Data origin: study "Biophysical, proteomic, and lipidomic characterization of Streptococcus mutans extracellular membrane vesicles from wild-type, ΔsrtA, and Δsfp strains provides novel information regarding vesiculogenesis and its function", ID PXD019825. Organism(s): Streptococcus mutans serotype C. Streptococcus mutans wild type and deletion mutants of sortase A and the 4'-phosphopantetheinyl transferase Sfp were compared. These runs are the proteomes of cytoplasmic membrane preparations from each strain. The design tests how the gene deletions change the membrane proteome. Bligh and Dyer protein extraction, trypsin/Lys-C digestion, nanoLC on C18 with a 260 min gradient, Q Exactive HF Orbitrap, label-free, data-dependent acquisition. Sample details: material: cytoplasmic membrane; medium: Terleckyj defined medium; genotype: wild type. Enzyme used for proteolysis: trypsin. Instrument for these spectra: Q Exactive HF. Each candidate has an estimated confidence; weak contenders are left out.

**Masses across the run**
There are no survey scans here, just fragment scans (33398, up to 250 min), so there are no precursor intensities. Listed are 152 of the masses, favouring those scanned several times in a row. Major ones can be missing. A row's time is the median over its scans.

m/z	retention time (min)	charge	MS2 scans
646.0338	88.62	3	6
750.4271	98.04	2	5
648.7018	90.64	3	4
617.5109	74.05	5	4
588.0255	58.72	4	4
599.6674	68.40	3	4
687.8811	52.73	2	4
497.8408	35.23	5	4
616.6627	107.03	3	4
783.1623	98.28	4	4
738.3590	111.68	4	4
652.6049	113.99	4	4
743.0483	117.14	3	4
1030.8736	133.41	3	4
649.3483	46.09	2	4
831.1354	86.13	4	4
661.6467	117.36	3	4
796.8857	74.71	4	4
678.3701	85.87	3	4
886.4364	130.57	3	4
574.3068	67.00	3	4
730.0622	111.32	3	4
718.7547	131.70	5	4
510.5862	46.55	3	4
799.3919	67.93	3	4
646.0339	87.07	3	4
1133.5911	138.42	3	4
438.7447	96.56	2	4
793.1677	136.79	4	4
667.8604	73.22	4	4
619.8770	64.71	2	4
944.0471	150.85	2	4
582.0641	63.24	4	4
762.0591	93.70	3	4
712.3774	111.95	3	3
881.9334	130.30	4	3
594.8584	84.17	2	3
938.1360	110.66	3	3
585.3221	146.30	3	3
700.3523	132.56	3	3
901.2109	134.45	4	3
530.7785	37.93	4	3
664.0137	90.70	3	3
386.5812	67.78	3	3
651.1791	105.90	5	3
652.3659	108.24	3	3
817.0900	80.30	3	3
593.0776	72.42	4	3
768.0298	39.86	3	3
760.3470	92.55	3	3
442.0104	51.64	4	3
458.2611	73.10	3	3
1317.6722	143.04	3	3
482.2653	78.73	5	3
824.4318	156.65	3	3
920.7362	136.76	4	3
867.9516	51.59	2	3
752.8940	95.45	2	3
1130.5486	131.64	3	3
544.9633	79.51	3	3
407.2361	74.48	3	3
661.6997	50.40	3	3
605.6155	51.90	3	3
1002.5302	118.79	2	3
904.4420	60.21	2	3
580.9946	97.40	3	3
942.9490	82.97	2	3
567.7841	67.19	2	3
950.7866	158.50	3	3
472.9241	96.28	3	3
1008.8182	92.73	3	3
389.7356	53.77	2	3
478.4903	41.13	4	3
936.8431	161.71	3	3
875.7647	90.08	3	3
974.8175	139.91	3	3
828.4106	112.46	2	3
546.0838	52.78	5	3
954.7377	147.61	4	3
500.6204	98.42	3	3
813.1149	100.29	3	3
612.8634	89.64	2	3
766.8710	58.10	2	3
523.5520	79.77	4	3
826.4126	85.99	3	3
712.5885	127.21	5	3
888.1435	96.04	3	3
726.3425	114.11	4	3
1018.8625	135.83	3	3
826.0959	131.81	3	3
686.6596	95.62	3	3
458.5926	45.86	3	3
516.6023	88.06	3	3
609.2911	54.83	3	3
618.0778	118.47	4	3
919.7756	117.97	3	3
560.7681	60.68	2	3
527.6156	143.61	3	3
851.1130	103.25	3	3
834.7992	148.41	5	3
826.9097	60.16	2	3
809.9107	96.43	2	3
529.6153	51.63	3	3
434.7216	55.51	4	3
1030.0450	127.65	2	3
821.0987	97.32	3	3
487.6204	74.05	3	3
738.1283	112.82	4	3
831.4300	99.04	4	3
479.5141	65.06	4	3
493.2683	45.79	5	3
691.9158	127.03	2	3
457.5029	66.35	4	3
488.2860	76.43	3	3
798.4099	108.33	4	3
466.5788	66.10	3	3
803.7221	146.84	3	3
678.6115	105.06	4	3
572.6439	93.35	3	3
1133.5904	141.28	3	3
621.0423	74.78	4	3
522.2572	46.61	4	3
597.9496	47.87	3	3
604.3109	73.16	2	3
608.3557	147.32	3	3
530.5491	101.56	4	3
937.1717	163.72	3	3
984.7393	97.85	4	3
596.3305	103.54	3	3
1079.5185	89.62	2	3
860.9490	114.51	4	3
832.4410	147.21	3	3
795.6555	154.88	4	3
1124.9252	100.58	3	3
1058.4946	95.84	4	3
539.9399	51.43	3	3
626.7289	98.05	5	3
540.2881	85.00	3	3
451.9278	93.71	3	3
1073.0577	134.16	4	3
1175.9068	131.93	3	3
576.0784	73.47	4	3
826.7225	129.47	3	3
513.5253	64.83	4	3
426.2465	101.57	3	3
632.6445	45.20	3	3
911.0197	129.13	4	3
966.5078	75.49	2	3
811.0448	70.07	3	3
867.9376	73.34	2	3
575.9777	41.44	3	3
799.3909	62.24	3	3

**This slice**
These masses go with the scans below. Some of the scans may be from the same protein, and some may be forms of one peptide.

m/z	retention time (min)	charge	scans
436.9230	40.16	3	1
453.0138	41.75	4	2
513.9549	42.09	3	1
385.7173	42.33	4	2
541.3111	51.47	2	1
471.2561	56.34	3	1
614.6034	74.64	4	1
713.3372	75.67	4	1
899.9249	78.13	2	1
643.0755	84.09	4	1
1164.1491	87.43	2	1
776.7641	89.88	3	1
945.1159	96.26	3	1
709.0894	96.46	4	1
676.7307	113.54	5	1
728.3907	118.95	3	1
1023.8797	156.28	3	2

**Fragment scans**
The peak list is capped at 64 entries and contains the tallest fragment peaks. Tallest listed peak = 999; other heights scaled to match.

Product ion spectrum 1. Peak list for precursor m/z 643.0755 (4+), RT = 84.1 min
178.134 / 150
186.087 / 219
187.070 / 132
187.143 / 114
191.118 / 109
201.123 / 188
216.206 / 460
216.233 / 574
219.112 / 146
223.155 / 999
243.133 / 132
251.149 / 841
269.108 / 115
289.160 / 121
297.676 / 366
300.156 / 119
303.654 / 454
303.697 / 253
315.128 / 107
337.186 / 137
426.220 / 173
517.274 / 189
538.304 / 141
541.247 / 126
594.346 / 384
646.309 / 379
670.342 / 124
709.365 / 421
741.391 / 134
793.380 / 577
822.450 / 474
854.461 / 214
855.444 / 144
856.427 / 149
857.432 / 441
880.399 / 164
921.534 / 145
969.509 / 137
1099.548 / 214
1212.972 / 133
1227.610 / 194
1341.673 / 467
Suggested sequence: HIPVAFELRGLEDNPSFEEVNR with an M+1 precursor
How sure: 0.80
Could also be: HIPVAFELRGLEDN(+0.98)PSFEEVNR, probability 0.10
From: ATP synthase gamma chain (atpG, P95788)
Annotated peaks under the best match:
  223.155 a2
  251.149 b2
  289.160 y2
  300.156 GLE internal
  517.274 y4
  646.309 y5
  793.380 y6
  880.399 y7

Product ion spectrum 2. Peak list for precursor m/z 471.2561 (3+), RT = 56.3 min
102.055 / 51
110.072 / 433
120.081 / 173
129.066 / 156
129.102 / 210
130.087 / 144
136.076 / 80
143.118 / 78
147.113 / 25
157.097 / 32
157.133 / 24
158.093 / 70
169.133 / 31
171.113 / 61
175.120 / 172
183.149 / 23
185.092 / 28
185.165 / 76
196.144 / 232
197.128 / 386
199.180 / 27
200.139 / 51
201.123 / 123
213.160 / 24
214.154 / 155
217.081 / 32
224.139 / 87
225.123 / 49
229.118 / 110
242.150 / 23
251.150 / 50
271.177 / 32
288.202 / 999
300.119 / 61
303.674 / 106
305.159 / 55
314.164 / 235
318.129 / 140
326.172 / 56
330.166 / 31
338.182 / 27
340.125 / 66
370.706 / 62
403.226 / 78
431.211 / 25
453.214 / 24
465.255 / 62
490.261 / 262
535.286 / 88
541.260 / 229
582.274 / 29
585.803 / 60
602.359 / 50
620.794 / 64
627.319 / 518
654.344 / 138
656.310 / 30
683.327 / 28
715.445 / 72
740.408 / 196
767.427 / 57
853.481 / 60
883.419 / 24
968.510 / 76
Suggested sequence: QITTDLLHSDLR
How sure: 0.99
From: ATP synthase gamma chain (atpG, P95788)
Annotated peaks:
  110.072 H immonium
  158.093 y1-NH3
  175.120 y1
  201.123 DL-CO internal
  214.154 a2
  217.081 TD internal
  224.139 b2-H2O
  225.123 b2-NH3
  229.118 DL internal
  242.150 b2
  251.150 LH internal
  271.177 y2-NH3
  288.202 y2
  300.119 TTD-H2O internal
  305.159 y5-H2O^2
  314.164 y5^2
  318.129 TTD internal
  326.172 b3-NH3
  330.166 TDL internal
  338.182 LHS internal
  340.125 HSD internal
  370.706 y6^2
  403.226 y3
  431.211 ITTD internal
  465.255 prec-H2O^3
  490.261 y4
  535.286 y9^2
  541.260 b5-H2O
  585.803 y10^2
  627.319 y5
  654.344 b6-H2O
  740.408 y6
  767.427 b7-H2O
  853.481 y7
  968.510 y8

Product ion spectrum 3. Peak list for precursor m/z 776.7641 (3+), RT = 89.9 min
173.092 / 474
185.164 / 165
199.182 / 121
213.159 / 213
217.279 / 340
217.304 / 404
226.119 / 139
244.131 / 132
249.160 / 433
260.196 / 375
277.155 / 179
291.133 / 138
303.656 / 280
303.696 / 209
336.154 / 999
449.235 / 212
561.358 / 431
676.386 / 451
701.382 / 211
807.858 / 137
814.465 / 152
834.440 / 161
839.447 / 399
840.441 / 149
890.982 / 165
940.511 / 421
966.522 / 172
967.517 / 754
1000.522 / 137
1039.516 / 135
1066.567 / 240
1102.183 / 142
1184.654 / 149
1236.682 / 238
Suggested sequence: TAYIVITSDKGLVGAYN(+0.98)STILK
How sure: 0.99
From: ATP synthase gamma chain (atpG, P95788)
Annotated peaks:
  173.092 b2
  185.164 IV-CO internal
  213.159 IV internal
  249.160 YI-CO internal
  260.196 y2
  277.155 YI internal
  336.154 b3
  449.235 b4
  561.358 y5
  676.386 y6
  701.382 b14-NH3^2
  834.440 y16^2
  839.447 y7
  890.982 y17^2
  940.511 y18^2
  967.517 y9
  1066.567 y10
  1236.682 y12

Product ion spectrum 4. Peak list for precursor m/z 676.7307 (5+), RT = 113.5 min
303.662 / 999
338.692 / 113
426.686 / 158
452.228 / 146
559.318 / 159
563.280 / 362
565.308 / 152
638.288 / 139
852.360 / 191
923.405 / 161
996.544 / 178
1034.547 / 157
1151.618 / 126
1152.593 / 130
Suggested sequence: TAEHAAGMTAMQTATDNADKVIEDLTKLYNR
How sure: 0.60
From: ATP synthase gamma chain (atpG, P95788), if the peptide is right
Annotated peaks:
  338.692 y5-NH3^2
  426.686 b9-H2O^2
  452.228 y3
  565.308 y4
  638.288 b7
  852.360 b9-H2O
  923.405 b10-H2O
  1151.618 y9

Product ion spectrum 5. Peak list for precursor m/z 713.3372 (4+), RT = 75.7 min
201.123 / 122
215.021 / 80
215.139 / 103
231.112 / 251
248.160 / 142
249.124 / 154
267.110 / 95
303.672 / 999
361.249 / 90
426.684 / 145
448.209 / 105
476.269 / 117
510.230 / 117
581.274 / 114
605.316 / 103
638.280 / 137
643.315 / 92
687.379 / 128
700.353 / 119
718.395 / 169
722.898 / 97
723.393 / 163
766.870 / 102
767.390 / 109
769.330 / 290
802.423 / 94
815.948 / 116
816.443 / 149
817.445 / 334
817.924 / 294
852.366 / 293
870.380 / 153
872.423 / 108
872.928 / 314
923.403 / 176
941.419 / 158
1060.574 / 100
Suggested sequence: TAEHAAGMTAM(+15.99)QTATDNADKVIEDLTK with an M+1 precursor
How sure: 0.70
Could also be: TAEHAAGMTAM(+15.99)QTATDN(+0.98)ADKVIEDLTK, probability 0.15
From: ATP synthase gamma chain (atpG, P95788)
Annotated peaks under the best match:
  215.139 LT internal
  248.160 y2
  267.110 EH internal
  361.249 y3
  426.684 b9-H2O^2
  476.269 y4
  510.230 b5
  581.274 b6
  605.316 y5
  638.280 b7
  718.395 y6
  769.330 b8
  852.366 b9-H2O
  870.380 b9
  872.928 y16-NH3^2
  923.403 b10-H2O
  941.419 b10
  1060.574 y9

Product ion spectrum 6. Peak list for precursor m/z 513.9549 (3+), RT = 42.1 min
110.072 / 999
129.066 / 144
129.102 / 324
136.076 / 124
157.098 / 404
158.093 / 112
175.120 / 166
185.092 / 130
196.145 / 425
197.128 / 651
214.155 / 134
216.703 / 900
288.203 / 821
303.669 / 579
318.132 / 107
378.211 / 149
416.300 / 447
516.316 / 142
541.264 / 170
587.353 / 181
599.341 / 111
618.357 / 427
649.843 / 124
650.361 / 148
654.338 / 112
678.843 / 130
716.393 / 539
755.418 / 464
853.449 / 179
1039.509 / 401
Against scan 2, this peptide measures about 128.10 Da heavier. Shifted by that mass, divided by the ion's charge: scan 2's y2 to 416.300 (y3 here), y4 to 618.357 (y5 here), y5 to 755.418 (y6 here), y5^2 to 378.211 (y6^2 here), y9^2 to 599.341 (y10^2 here).
Suggested sequence: QITTDLLHSDLRK
How sure: 0.90
From: ATP synthase gamma chain (atpG, P95788)
Annotated peaks:
  110.072 H immonium
  129.102 y1-H2O
  214.155 a2
  318.132 TTD internal
  378.211 y6^2
  416.300 y3
  541.264 b5-H2O
  599.341 y10^2
  618.357 y5
  654.338 b6-H2O
  755.418 y6

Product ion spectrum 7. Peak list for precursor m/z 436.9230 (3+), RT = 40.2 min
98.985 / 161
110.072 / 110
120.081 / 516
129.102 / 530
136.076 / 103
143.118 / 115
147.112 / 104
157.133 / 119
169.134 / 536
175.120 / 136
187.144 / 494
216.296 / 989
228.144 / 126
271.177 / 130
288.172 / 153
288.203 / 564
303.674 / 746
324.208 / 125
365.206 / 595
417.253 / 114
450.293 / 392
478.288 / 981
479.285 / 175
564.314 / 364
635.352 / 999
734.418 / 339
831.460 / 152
Suggested sequence: ARHIPVAFELR
How sure: 0.99
From: ATP synthase gamma chain (atpG, P95788)
Annotated peaks:
  110.072 H immonium
  120.081 F immonium
  175.120 y1
  228.144 b2
  271.177 y2-NH3
  288.172 b5^2
  288.203 y2
  365.206 b3
  417.253 y3
  450.293 a4
  478.288 b4
  564.314 y4
  635.352 y5
  734.418 y6
  831.460 y7

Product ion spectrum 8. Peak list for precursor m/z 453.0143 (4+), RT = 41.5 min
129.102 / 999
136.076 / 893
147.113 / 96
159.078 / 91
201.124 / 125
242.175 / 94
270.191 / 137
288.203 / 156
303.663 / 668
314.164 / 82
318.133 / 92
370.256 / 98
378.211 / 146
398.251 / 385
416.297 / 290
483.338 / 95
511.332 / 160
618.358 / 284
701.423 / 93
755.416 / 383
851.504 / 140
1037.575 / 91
Relative to scan 6, this peptide measures about 269.19 Da heavier. The peaks in common include scan 6's y3, y5, y6 and y6^2.
Suggested sequence: IRQITTDLLHSDLRK
How sure: 0.99
From: ATP synthase gamma chain (atpG, P95788)
Annotated peaks:
  129.102 y1-H2O
  147.113 y1
  270.191 b2
  370.256 a3
  378.211 y6^2
  398.251 b3
  416.297 y3
  483.338 a4
  511.332 b4
  618.358 y5
  755.416 y6

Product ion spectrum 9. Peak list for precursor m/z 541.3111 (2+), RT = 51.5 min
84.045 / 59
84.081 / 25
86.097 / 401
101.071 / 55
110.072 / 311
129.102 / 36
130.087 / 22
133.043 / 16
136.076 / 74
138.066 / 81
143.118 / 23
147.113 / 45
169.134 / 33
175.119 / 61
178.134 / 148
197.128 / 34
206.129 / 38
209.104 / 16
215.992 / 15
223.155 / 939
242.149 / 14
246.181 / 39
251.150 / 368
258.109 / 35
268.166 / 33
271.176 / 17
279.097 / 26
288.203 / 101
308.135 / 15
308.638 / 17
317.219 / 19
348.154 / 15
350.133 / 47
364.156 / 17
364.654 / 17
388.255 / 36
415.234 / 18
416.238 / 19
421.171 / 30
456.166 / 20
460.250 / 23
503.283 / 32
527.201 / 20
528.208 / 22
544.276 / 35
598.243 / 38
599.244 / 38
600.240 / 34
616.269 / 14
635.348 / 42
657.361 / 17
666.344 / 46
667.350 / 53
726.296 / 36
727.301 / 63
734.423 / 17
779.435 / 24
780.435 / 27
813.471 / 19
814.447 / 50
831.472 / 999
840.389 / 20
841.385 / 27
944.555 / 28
Compared with scan 7, this peptide measures about 227.14 Da lighter. Recurring here: that scan's y1, y2, y5, y6 and y7. Moved by the same mass: that scan's b4 to 251.150 (b2 here).
Suggested sequence: HIPVAFELR
How sure: 0.99
From: ATP synthase gamma chain (atpG, P95788)
Annotated peaks:
  84.045 E-H2O immonium
  86.097 L/I immonium
  110.072 H immonium
  169.134 PV-CO internal
  175.119 y1
  197.128 PV internal
  223.155 a2
  251.150 b2
  268.166 PVA internal
  271.176 y2-NH3
  288.203 y2
  348.154 AFE internal
  415.234 PVAF internal
  416.238 y7^2
  544.276 PVAFE internal
  635.348 y5
  657.361 PVAFEL internal
  734.423 y6
  814.447 y7-NH3
  831.472 y7
  944.555 y8
Likely also present: C(+57.02)SAHAAQILYDAAVK [z=3] - y1 147.113, y2 246.181, y3 317.219, y4 388.255, b4 456.166, y5 503.283, b5 527.201, b6 598.243, y6 666.344, b7 726.296, y7 779.435

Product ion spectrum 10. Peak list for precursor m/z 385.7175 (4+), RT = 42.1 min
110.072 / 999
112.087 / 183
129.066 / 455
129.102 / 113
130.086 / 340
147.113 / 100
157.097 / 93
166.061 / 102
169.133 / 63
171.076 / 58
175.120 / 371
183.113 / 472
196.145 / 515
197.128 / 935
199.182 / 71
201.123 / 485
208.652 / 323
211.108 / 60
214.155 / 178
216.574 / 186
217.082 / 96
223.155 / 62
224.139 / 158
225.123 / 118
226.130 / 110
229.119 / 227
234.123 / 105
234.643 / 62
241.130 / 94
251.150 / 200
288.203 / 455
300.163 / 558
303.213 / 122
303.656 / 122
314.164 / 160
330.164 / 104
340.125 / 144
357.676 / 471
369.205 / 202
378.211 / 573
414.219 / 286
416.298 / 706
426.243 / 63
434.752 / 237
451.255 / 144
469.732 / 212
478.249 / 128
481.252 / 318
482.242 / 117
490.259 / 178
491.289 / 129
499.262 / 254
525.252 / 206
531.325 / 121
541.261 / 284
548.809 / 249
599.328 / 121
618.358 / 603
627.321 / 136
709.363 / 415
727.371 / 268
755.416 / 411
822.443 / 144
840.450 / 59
The same neutral mass as scan 6, at another charge and at about the same time. Recurring here: that scan's y3, y5, y6, y6^2 and y10^2.
Suggested sequence: QITTDLLHSDLRK
How sure: 0.99
From: ATP synthase gamma chain (atpG, P95788)
Annotated peaks:
  110.072 H immonium
  112.087 R-NH3 immonium
  129.102 y1-H2O
  130.086 y1-NH3
  147.113 y1
  208.652 y3^2
  214.155 a2
  224.139 b2-H2O
  225.123 b2-NH3
  303.213 y2
  330.164 TDL internal
  340.125 HSD internal
  369.205 y6-H2O^2
  378.211 y6^2
  416.298 y3
  426.243 y7-NH3^2
  434.752 y7^2
  531.325 y4
  541.261 b5-H2O
  548.809 y9^2
  599.328 y10^2
  618.358 y5
  755.416 y6

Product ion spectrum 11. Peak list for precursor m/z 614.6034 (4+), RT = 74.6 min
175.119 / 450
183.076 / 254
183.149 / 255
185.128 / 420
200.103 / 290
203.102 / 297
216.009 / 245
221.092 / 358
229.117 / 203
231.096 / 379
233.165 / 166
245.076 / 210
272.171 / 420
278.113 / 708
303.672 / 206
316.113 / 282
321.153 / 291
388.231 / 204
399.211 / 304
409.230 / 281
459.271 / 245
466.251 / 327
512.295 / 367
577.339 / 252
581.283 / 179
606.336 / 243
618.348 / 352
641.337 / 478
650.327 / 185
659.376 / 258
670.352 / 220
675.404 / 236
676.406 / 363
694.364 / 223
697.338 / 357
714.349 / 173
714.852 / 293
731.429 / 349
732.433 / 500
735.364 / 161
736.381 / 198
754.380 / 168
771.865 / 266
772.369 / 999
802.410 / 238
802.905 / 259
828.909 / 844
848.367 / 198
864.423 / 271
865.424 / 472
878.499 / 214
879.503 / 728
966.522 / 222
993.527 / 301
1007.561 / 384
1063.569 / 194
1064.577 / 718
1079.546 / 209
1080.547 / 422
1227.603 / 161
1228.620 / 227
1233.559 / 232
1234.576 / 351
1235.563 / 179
Suggested sequence: KTAYIVITSDKGLVGAYNSTILK
How sure: 0.60
From: ATP synthase gamma chain (atpG, P95788), if the peptide is right
Annotated peaks:
  577.339 b5
  618.348 y12^2
  659.376 b6-NH3
  675.404 y6
  676.406 b6
  966.522 y9
Likely also present: AIIDEAFSKEEFAAAAR [z=3] - y1 175.119, b2 185.128, y4 388.231, y5 459.271, y6 606.336, y8 864.423, y10 1079.546

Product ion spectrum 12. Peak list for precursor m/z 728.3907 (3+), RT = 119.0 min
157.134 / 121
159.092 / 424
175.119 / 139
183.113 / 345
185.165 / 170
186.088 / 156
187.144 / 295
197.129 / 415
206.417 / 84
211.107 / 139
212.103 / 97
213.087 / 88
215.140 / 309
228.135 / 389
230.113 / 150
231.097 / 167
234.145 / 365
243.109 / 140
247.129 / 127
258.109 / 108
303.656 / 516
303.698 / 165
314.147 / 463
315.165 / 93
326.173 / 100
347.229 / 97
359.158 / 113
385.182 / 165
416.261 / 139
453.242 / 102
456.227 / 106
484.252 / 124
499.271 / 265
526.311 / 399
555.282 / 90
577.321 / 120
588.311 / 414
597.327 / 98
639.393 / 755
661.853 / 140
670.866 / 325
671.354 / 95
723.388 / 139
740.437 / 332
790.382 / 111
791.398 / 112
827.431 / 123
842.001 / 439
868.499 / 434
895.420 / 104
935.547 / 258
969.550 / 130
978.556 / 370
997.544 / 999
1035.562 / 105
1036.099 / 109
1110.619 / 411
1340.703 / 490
Suggested sequence: VRQAAITQEITEIVAGANALD
How sure: 0.90
From: ATP synthase gamma chain (atpG, P95788)
Annotated peaks:
  228.135 VAG internal
  243.109 GAN internal
  247.129 y2
  314.147 AGAN internal
  359.158 TQE internal
  499.271 b9^2
  526.311 b5
  597.327 b11-H2O^2
  639.393 b6
  661.853 b12-H2O^2
  670.866 b12^2
  740.437 b7
  868.499 b8
  969.550 a9
  997.544 b9
  1110.619 b10
  1340.703 b12

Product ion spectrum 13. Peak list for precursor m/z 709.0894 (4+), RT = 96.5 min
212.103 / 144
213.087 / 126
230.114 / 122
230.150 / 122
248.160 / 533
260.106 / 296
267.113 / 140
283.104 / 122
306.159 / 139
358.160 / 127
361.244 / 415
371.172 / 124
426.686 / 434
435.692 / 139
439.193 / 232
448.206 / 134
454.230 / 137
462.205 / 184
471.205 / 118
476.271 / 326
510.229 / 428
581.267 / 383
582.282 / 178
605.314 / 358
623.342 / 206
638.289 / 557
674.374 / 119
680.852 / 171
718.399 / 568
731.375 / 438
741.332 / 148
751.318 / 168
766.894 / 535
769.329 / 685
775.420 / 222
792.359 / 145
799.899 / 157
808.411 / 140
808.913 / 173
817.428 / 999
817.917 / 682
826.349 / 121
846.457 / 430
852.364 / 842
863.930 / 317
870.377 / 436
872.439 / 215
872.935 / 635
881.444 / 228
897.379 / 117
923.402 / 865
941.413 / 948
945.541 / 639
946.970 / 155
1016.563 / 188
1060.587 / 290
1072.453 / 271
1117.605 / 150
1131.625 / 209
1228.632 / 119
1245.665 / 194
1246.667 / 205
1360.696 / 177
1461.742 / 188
Suggested sequence: TAEHAAGMTAMQTATDNADKVIEDLTK
How sure: 0.99
From: ATP synthase gamma chain (atpG, P95788)
Annotated peaks:
  212.103 QT-H2O internal
  230.114 QT internal
  230.150 y2-H2O
  248.160 y2
  260.106 MQ internal
  358.160 IED internal
  361.244 y3
  426.686 b9-H2O^2
  435.692 b9^2
  439.193 b4
  462.205 b10-H2O^2
  476.271 y4
  510.229 b5
  581.267 b6
  605.314 y5
  623.342 y11^2
  638.289 b7
  680.852 y12^2
  718.399 y6
  731.375 y13^2
  741.332 a8
  751.318 b8-H2O
  766.894 y14^2
  769.329 b8
  808.411 y15-H2O^2
  808.913 y15-H2O^2+i
  852.364 b9-H2O
  870.377 b9
  872.439 y16-H2O^2
  872.935 y16-NH3^2
  881.444 y16^2
  923.402 b10-H2O
  941.413 b10
  946.970 y17^2
  1060.587 y9
  1072.453 b11
  1131.625 y10
  1228.632 y11-NH3
  1245.665 y11
  1246.667 y11+i
  1360.696 y12
  1461.742 y13

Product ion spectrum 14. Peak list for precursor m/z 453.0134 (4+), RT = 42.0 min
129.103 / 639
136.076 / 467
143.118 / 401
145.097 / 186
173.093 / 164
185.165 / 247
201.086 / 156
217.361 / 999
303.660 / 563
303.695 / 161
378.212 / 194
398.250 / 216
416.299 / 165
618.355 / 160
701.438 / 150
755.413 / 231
Same precursor as scan 8. The peaks in common include scan 8's b3, y3, y5, y6 and y6^2.
Suggested sequence: IRQITTDLLHSDLRK
How sure: 0.90
From: ATP synthase gamma chain (atpG, P95788)
Annotated peaks:
  129.103 y1-H2O
  378.212 y6^2
  398.250 b3
  416.299 y3
  618.355 y5
  755.413 y6

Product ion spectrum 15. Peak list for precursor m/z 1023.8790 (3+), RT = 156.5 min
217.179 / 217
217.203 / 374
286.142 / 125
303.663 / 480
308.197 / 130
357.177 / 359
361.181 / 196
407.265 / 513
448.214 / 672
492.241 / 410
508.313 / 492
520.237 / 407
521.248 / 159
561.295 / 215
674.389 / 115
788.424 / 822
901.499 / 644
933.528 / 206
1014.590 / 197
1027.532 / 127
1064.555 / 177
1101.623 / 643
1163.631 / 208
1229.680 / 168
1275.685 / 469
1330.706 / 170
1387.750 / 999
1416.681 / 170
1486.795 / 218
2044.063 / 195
Suggested sequence: ADLGYPPLVTPLSQMVGTQSLLNIISGER
How sure: 0.99
From: Oxaloacetate decarboxylase subunit alpha (IGS65_003125, A0AAX1K426)
Annotated peaks:
  308.197 PPL internal
  357.177 b4
  361.181 y3
  407.265 PPLV internal
  448.214 y4
  492.241 a5
  508.313 PPLVT internal
  520.237 b5
  561.295 y5
  674.389 y6
  788.424 y7
  901.499 y8
  1014.590 y9
  1027.532 b10
  1101.623 y10
  1229.680 y11
  1275.685 y24^2
  1330.706 y12
  1387.750 y13
  1486.795 y14

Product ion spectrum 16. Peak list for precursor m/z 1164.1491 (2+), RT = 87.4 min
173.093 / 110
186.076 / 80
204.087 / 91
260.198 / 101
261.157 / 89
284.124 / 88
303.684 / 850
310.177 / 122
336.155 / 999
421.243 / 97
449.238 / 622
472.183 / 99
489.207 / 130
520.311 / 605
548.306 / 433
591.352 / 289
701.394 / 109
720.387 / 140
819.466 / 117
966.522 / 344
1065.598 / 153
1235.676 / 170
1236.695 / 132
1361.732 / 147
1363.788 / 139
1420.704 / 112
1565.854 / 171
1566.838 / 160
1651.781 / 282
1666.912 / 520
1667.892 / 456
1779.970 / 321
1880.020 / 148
Relative to scan 3, this peptide measures about 0.99 Da lighter. The peaks in common include that scan's b2, b3, b4 and y2. Moved by the same mass: that scan's y9 to 966.522, y10 to 1065.598, y12 to 1235.676.
Suggested sequence: TAYIVITSDKGLVGAYNSTILK
How sure: 0.99
From: ATP synthase gamma chain (atpG, P95788)
Annotated peaks:
  173.093 b2
  260.198 y2
  336.155 b3
  421.243 a4
  449.238 b4
  520.311 a5
  548.306 b5
  701.394 b14-NH3^2
  966.522 y9
  1065.598 y10
  1235.676 y12
  1363.788 y13
  1565.854 y15
  1666.912 y16
  1779.970 y17

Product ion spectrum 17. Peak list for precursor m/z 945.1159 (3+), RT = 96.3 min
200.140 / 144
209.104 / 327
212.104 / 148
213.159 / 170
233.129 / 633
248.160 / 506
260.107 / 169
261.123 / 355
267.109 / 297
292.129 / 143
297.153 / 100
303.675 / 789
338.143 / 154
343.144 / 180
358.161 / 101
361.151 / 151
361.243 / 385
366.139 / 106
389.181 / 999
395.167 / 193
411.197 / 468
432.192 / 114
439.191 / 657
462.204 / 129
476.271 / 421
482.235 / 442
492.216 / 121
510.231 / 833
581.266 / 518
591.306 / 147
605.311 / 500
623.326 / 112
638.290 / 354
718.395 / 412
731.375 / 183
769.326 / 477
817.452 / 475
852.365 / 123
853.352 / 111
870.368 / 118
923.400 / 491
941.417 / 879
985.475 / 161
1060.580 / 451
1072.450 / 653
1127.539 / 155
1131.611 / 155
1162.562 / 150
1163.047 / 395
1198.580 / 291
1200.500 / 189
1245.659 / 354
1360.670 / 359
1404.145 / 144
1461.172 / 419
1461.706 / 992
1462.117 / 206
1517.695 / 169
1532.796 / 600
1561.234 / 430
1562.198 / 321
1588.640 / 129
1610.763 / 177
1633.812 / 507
Same neutral mass as scan 13, at another charge and at about the same time. Shared peaks include scan 13's y4, y5, y6, y9, y10, y11, y12 and y13^2.
Suggested sequence: TAEHAAGMTAMQTATDNADKVIEDLTK
How sure: 0.99
From: ATP synthase gamma chain (atpG, P95788)
Annotated peaks:
  209.104 HA internal
  213.159 VI internal
  248.160 y2
  260.107 MQ internal
  267.109 EH internal
  338.143 AEH internal
  343.144 MQT-H2O internal
  358.161 IED internal
  361.151 MQT internal
  361.243 y3
  411.197 a4
  432.192 TAMQ internal
  439.191 b4
  462.204 b10-H2O^2
  476.271 y4
  482.235 a5
  492.216 b5-H2O
  510.231 b5
  581.266 b6
  605.311 y5
  623.326 y11^2
  638.290 b7
  718.395 y6
  731.375 y13^2
  769.326 b8
  817.452 y7
  852.365 b9-H2O
  870.368 b9
  923.400 b10-H2O
  941.417 b10
  1060.580 y9
  1072.450 b11
  1131.611 y10
  1162.562 y22^2
  1200.500 b12
  1245.659 y11
  1360.670 y12
  1532.796 y14
  1633.812 y15

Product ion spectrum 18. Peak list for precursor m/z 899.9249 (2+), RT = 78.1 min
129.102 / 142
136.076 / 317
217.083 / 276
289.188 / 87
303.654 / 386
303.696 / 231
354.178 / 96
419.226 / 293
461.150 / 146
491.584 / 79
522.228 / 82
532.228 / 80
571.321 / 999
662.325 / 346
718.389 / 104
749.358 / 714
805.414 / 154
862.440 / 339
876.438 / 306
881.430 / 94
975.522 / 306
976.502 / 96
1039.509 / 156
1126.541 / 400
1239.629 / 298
Suggested sequence: SEEDVLSYASFPQQAK
How sure: 0.99
From: Oxaloacetate decarboxylase subunit alpha (IGS65_003125, A0AAX1K426)
Annotated peaks:
  129.102 y1-H2O
  136.076 Y immonium
  217.083 b2
  354.178 PQQ internal
  461.150 b4
  571.321 y5
  718.389 y6
  805.414 y7
  1039.509 y9
  1126.541 y10
  1239.629 y11

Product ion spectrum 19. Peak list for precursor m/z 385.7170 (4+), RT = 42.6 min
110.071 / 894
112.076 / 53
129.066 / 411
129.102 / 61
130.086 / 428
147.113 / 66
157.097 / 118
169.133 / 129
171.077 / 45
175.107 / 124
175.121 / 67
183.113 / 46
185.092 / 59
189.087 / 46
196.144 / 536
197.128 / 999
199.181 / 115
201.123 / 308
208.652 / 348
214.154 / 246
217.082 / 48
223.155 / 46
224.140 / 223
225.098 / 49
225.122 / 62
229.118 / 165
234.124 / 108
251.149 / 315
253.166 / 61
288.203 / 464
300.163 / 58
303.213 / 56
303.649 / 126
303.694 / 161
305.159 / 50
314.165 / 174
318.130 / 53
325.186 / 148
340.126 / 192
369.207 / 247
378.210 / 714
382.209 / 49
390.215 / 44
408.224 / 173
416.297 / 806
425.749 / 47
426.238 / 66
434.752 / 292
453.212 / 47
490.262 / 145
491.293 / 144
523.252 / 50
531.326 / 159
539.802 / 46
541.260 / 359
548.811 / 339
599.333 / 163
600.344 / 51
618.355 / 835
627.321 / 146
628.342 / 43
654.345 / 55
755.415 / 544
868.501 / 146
Same precursor as scan 10. The peaks in common include scan 10's y3^2, y4, y5, y6, y6^2, y7^2, y9^2 and y10^2.
Suggested sequence: QITTDLLHSDLRK
How sure: 0.99
From: ATP synthase gamma chain (atpG, P95788)
Annotated peaks:
  110.071 H immonium
  129.102 y1-H2O
  130.086 y1-NH3
  147.113 y1
  189.087 TD-CO internal
  201.123 DL-CO internal
  208.652 y3^2
  214.154 a2
  217.082 TD internal
  223.155 LH-CO internal
  224.140 b2-H2O
  225.098 HS internal
  225.122 b2-NH3
  229.118 DL internal
  251.149 LH internal
  303.213 y2
  318.130 TTD internal
  325.186 b3-H2O
  340.126 HSD internal
  369.207 y6-H2O^2
  378.210 y6^2
  416.297 y3
  425.749 y7-H2O^2
  426.238 b4-H2O
  434.752 y7^2
  491.293 y8^2
  531.326 y4
  539.802 y9-H2O^2
  541.260 b5-H2O
  548.811 y9^2
  599.333 y10^2
  600.344 y5-H2O
  618.355 y5
  654.345 b6-H2O
  755.415 y6
  868.501 y7

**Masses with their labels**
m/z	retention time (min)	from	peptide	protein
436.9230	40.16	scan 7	ARHIPVAFELR	atpG
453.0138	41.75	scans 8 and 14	IRQITTDLLHSDLRK	atpG
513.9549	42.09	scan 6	QITTDLLHSDLRK	atpG
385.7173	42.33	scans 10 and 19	QITTDLLHSDLRK	atpG
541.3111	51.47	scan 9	HIPVAFELR	atpG
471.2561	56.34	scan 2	QITTDLLHSDLR	atpG
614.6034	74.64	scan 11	KTAYIVITSDKGLVGAYNSTILK (uncertain)	atpG, if the peptide is right
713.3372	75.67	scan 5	TAEHAAGMTAM(+15.99)QTATDNADKVIEDLTK with an M+1 precursor (uncertain)	atpG
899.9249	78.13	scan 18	SEEDVLSYASFPQQAK	Oxaloacetate decarboxylase subunit alpha (A0AAX1K426)
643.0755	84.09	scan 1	HIPVAFELRGLEDNPSFEEVNR with an M+1 precursor (uncertain)	atpG
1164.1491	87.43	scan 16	TAYIVITSDKGLVGAYNSTILK	atpG
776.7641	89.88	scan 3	TAYIVITSDKGLVGAYN(+0.98)STILK	atpG
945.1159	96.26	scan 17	TAEHAAGMTAMQTATDNADKVIEDLTK	atpG
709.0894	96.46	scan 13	TAEHAAGMTAMQTATDNADKVIEDLTK	atpG
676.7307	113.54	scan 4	TAEHAAGMTAMQTATDNADKVIEDLTKLYNR (uncertain)	atpG, if the peptide is right
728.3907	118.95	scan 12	VRQAAITQEITEIVAGANALD	atpG
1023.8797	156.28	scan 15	ADLGYPPLVTPLSQMVGTQSLLNIISGER	Oxaloacetate decarboxylase subunit alpha (A0AAX1K426)

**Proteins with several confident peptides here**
- Scans 1, 2, 3, 5, 6, 7, 8, 9, 10, 12, 13, 14, 16, 17 and 19: 9 peptides of ATP synthase gamma chain (atpG, P95788). These scans cover residues 50-64, 79-100, 131-154, 241-267 and 272-292 of its 292 residues. Scans 4 and 11 may belong here too.
- Scans 15 and 18: 2 peptides of Oxaloacetate decarboxylase subunit alpha (IGS65_003125, A0AAX1K426). These scans cover residues 332-360 and 423-438 of its 463 residues.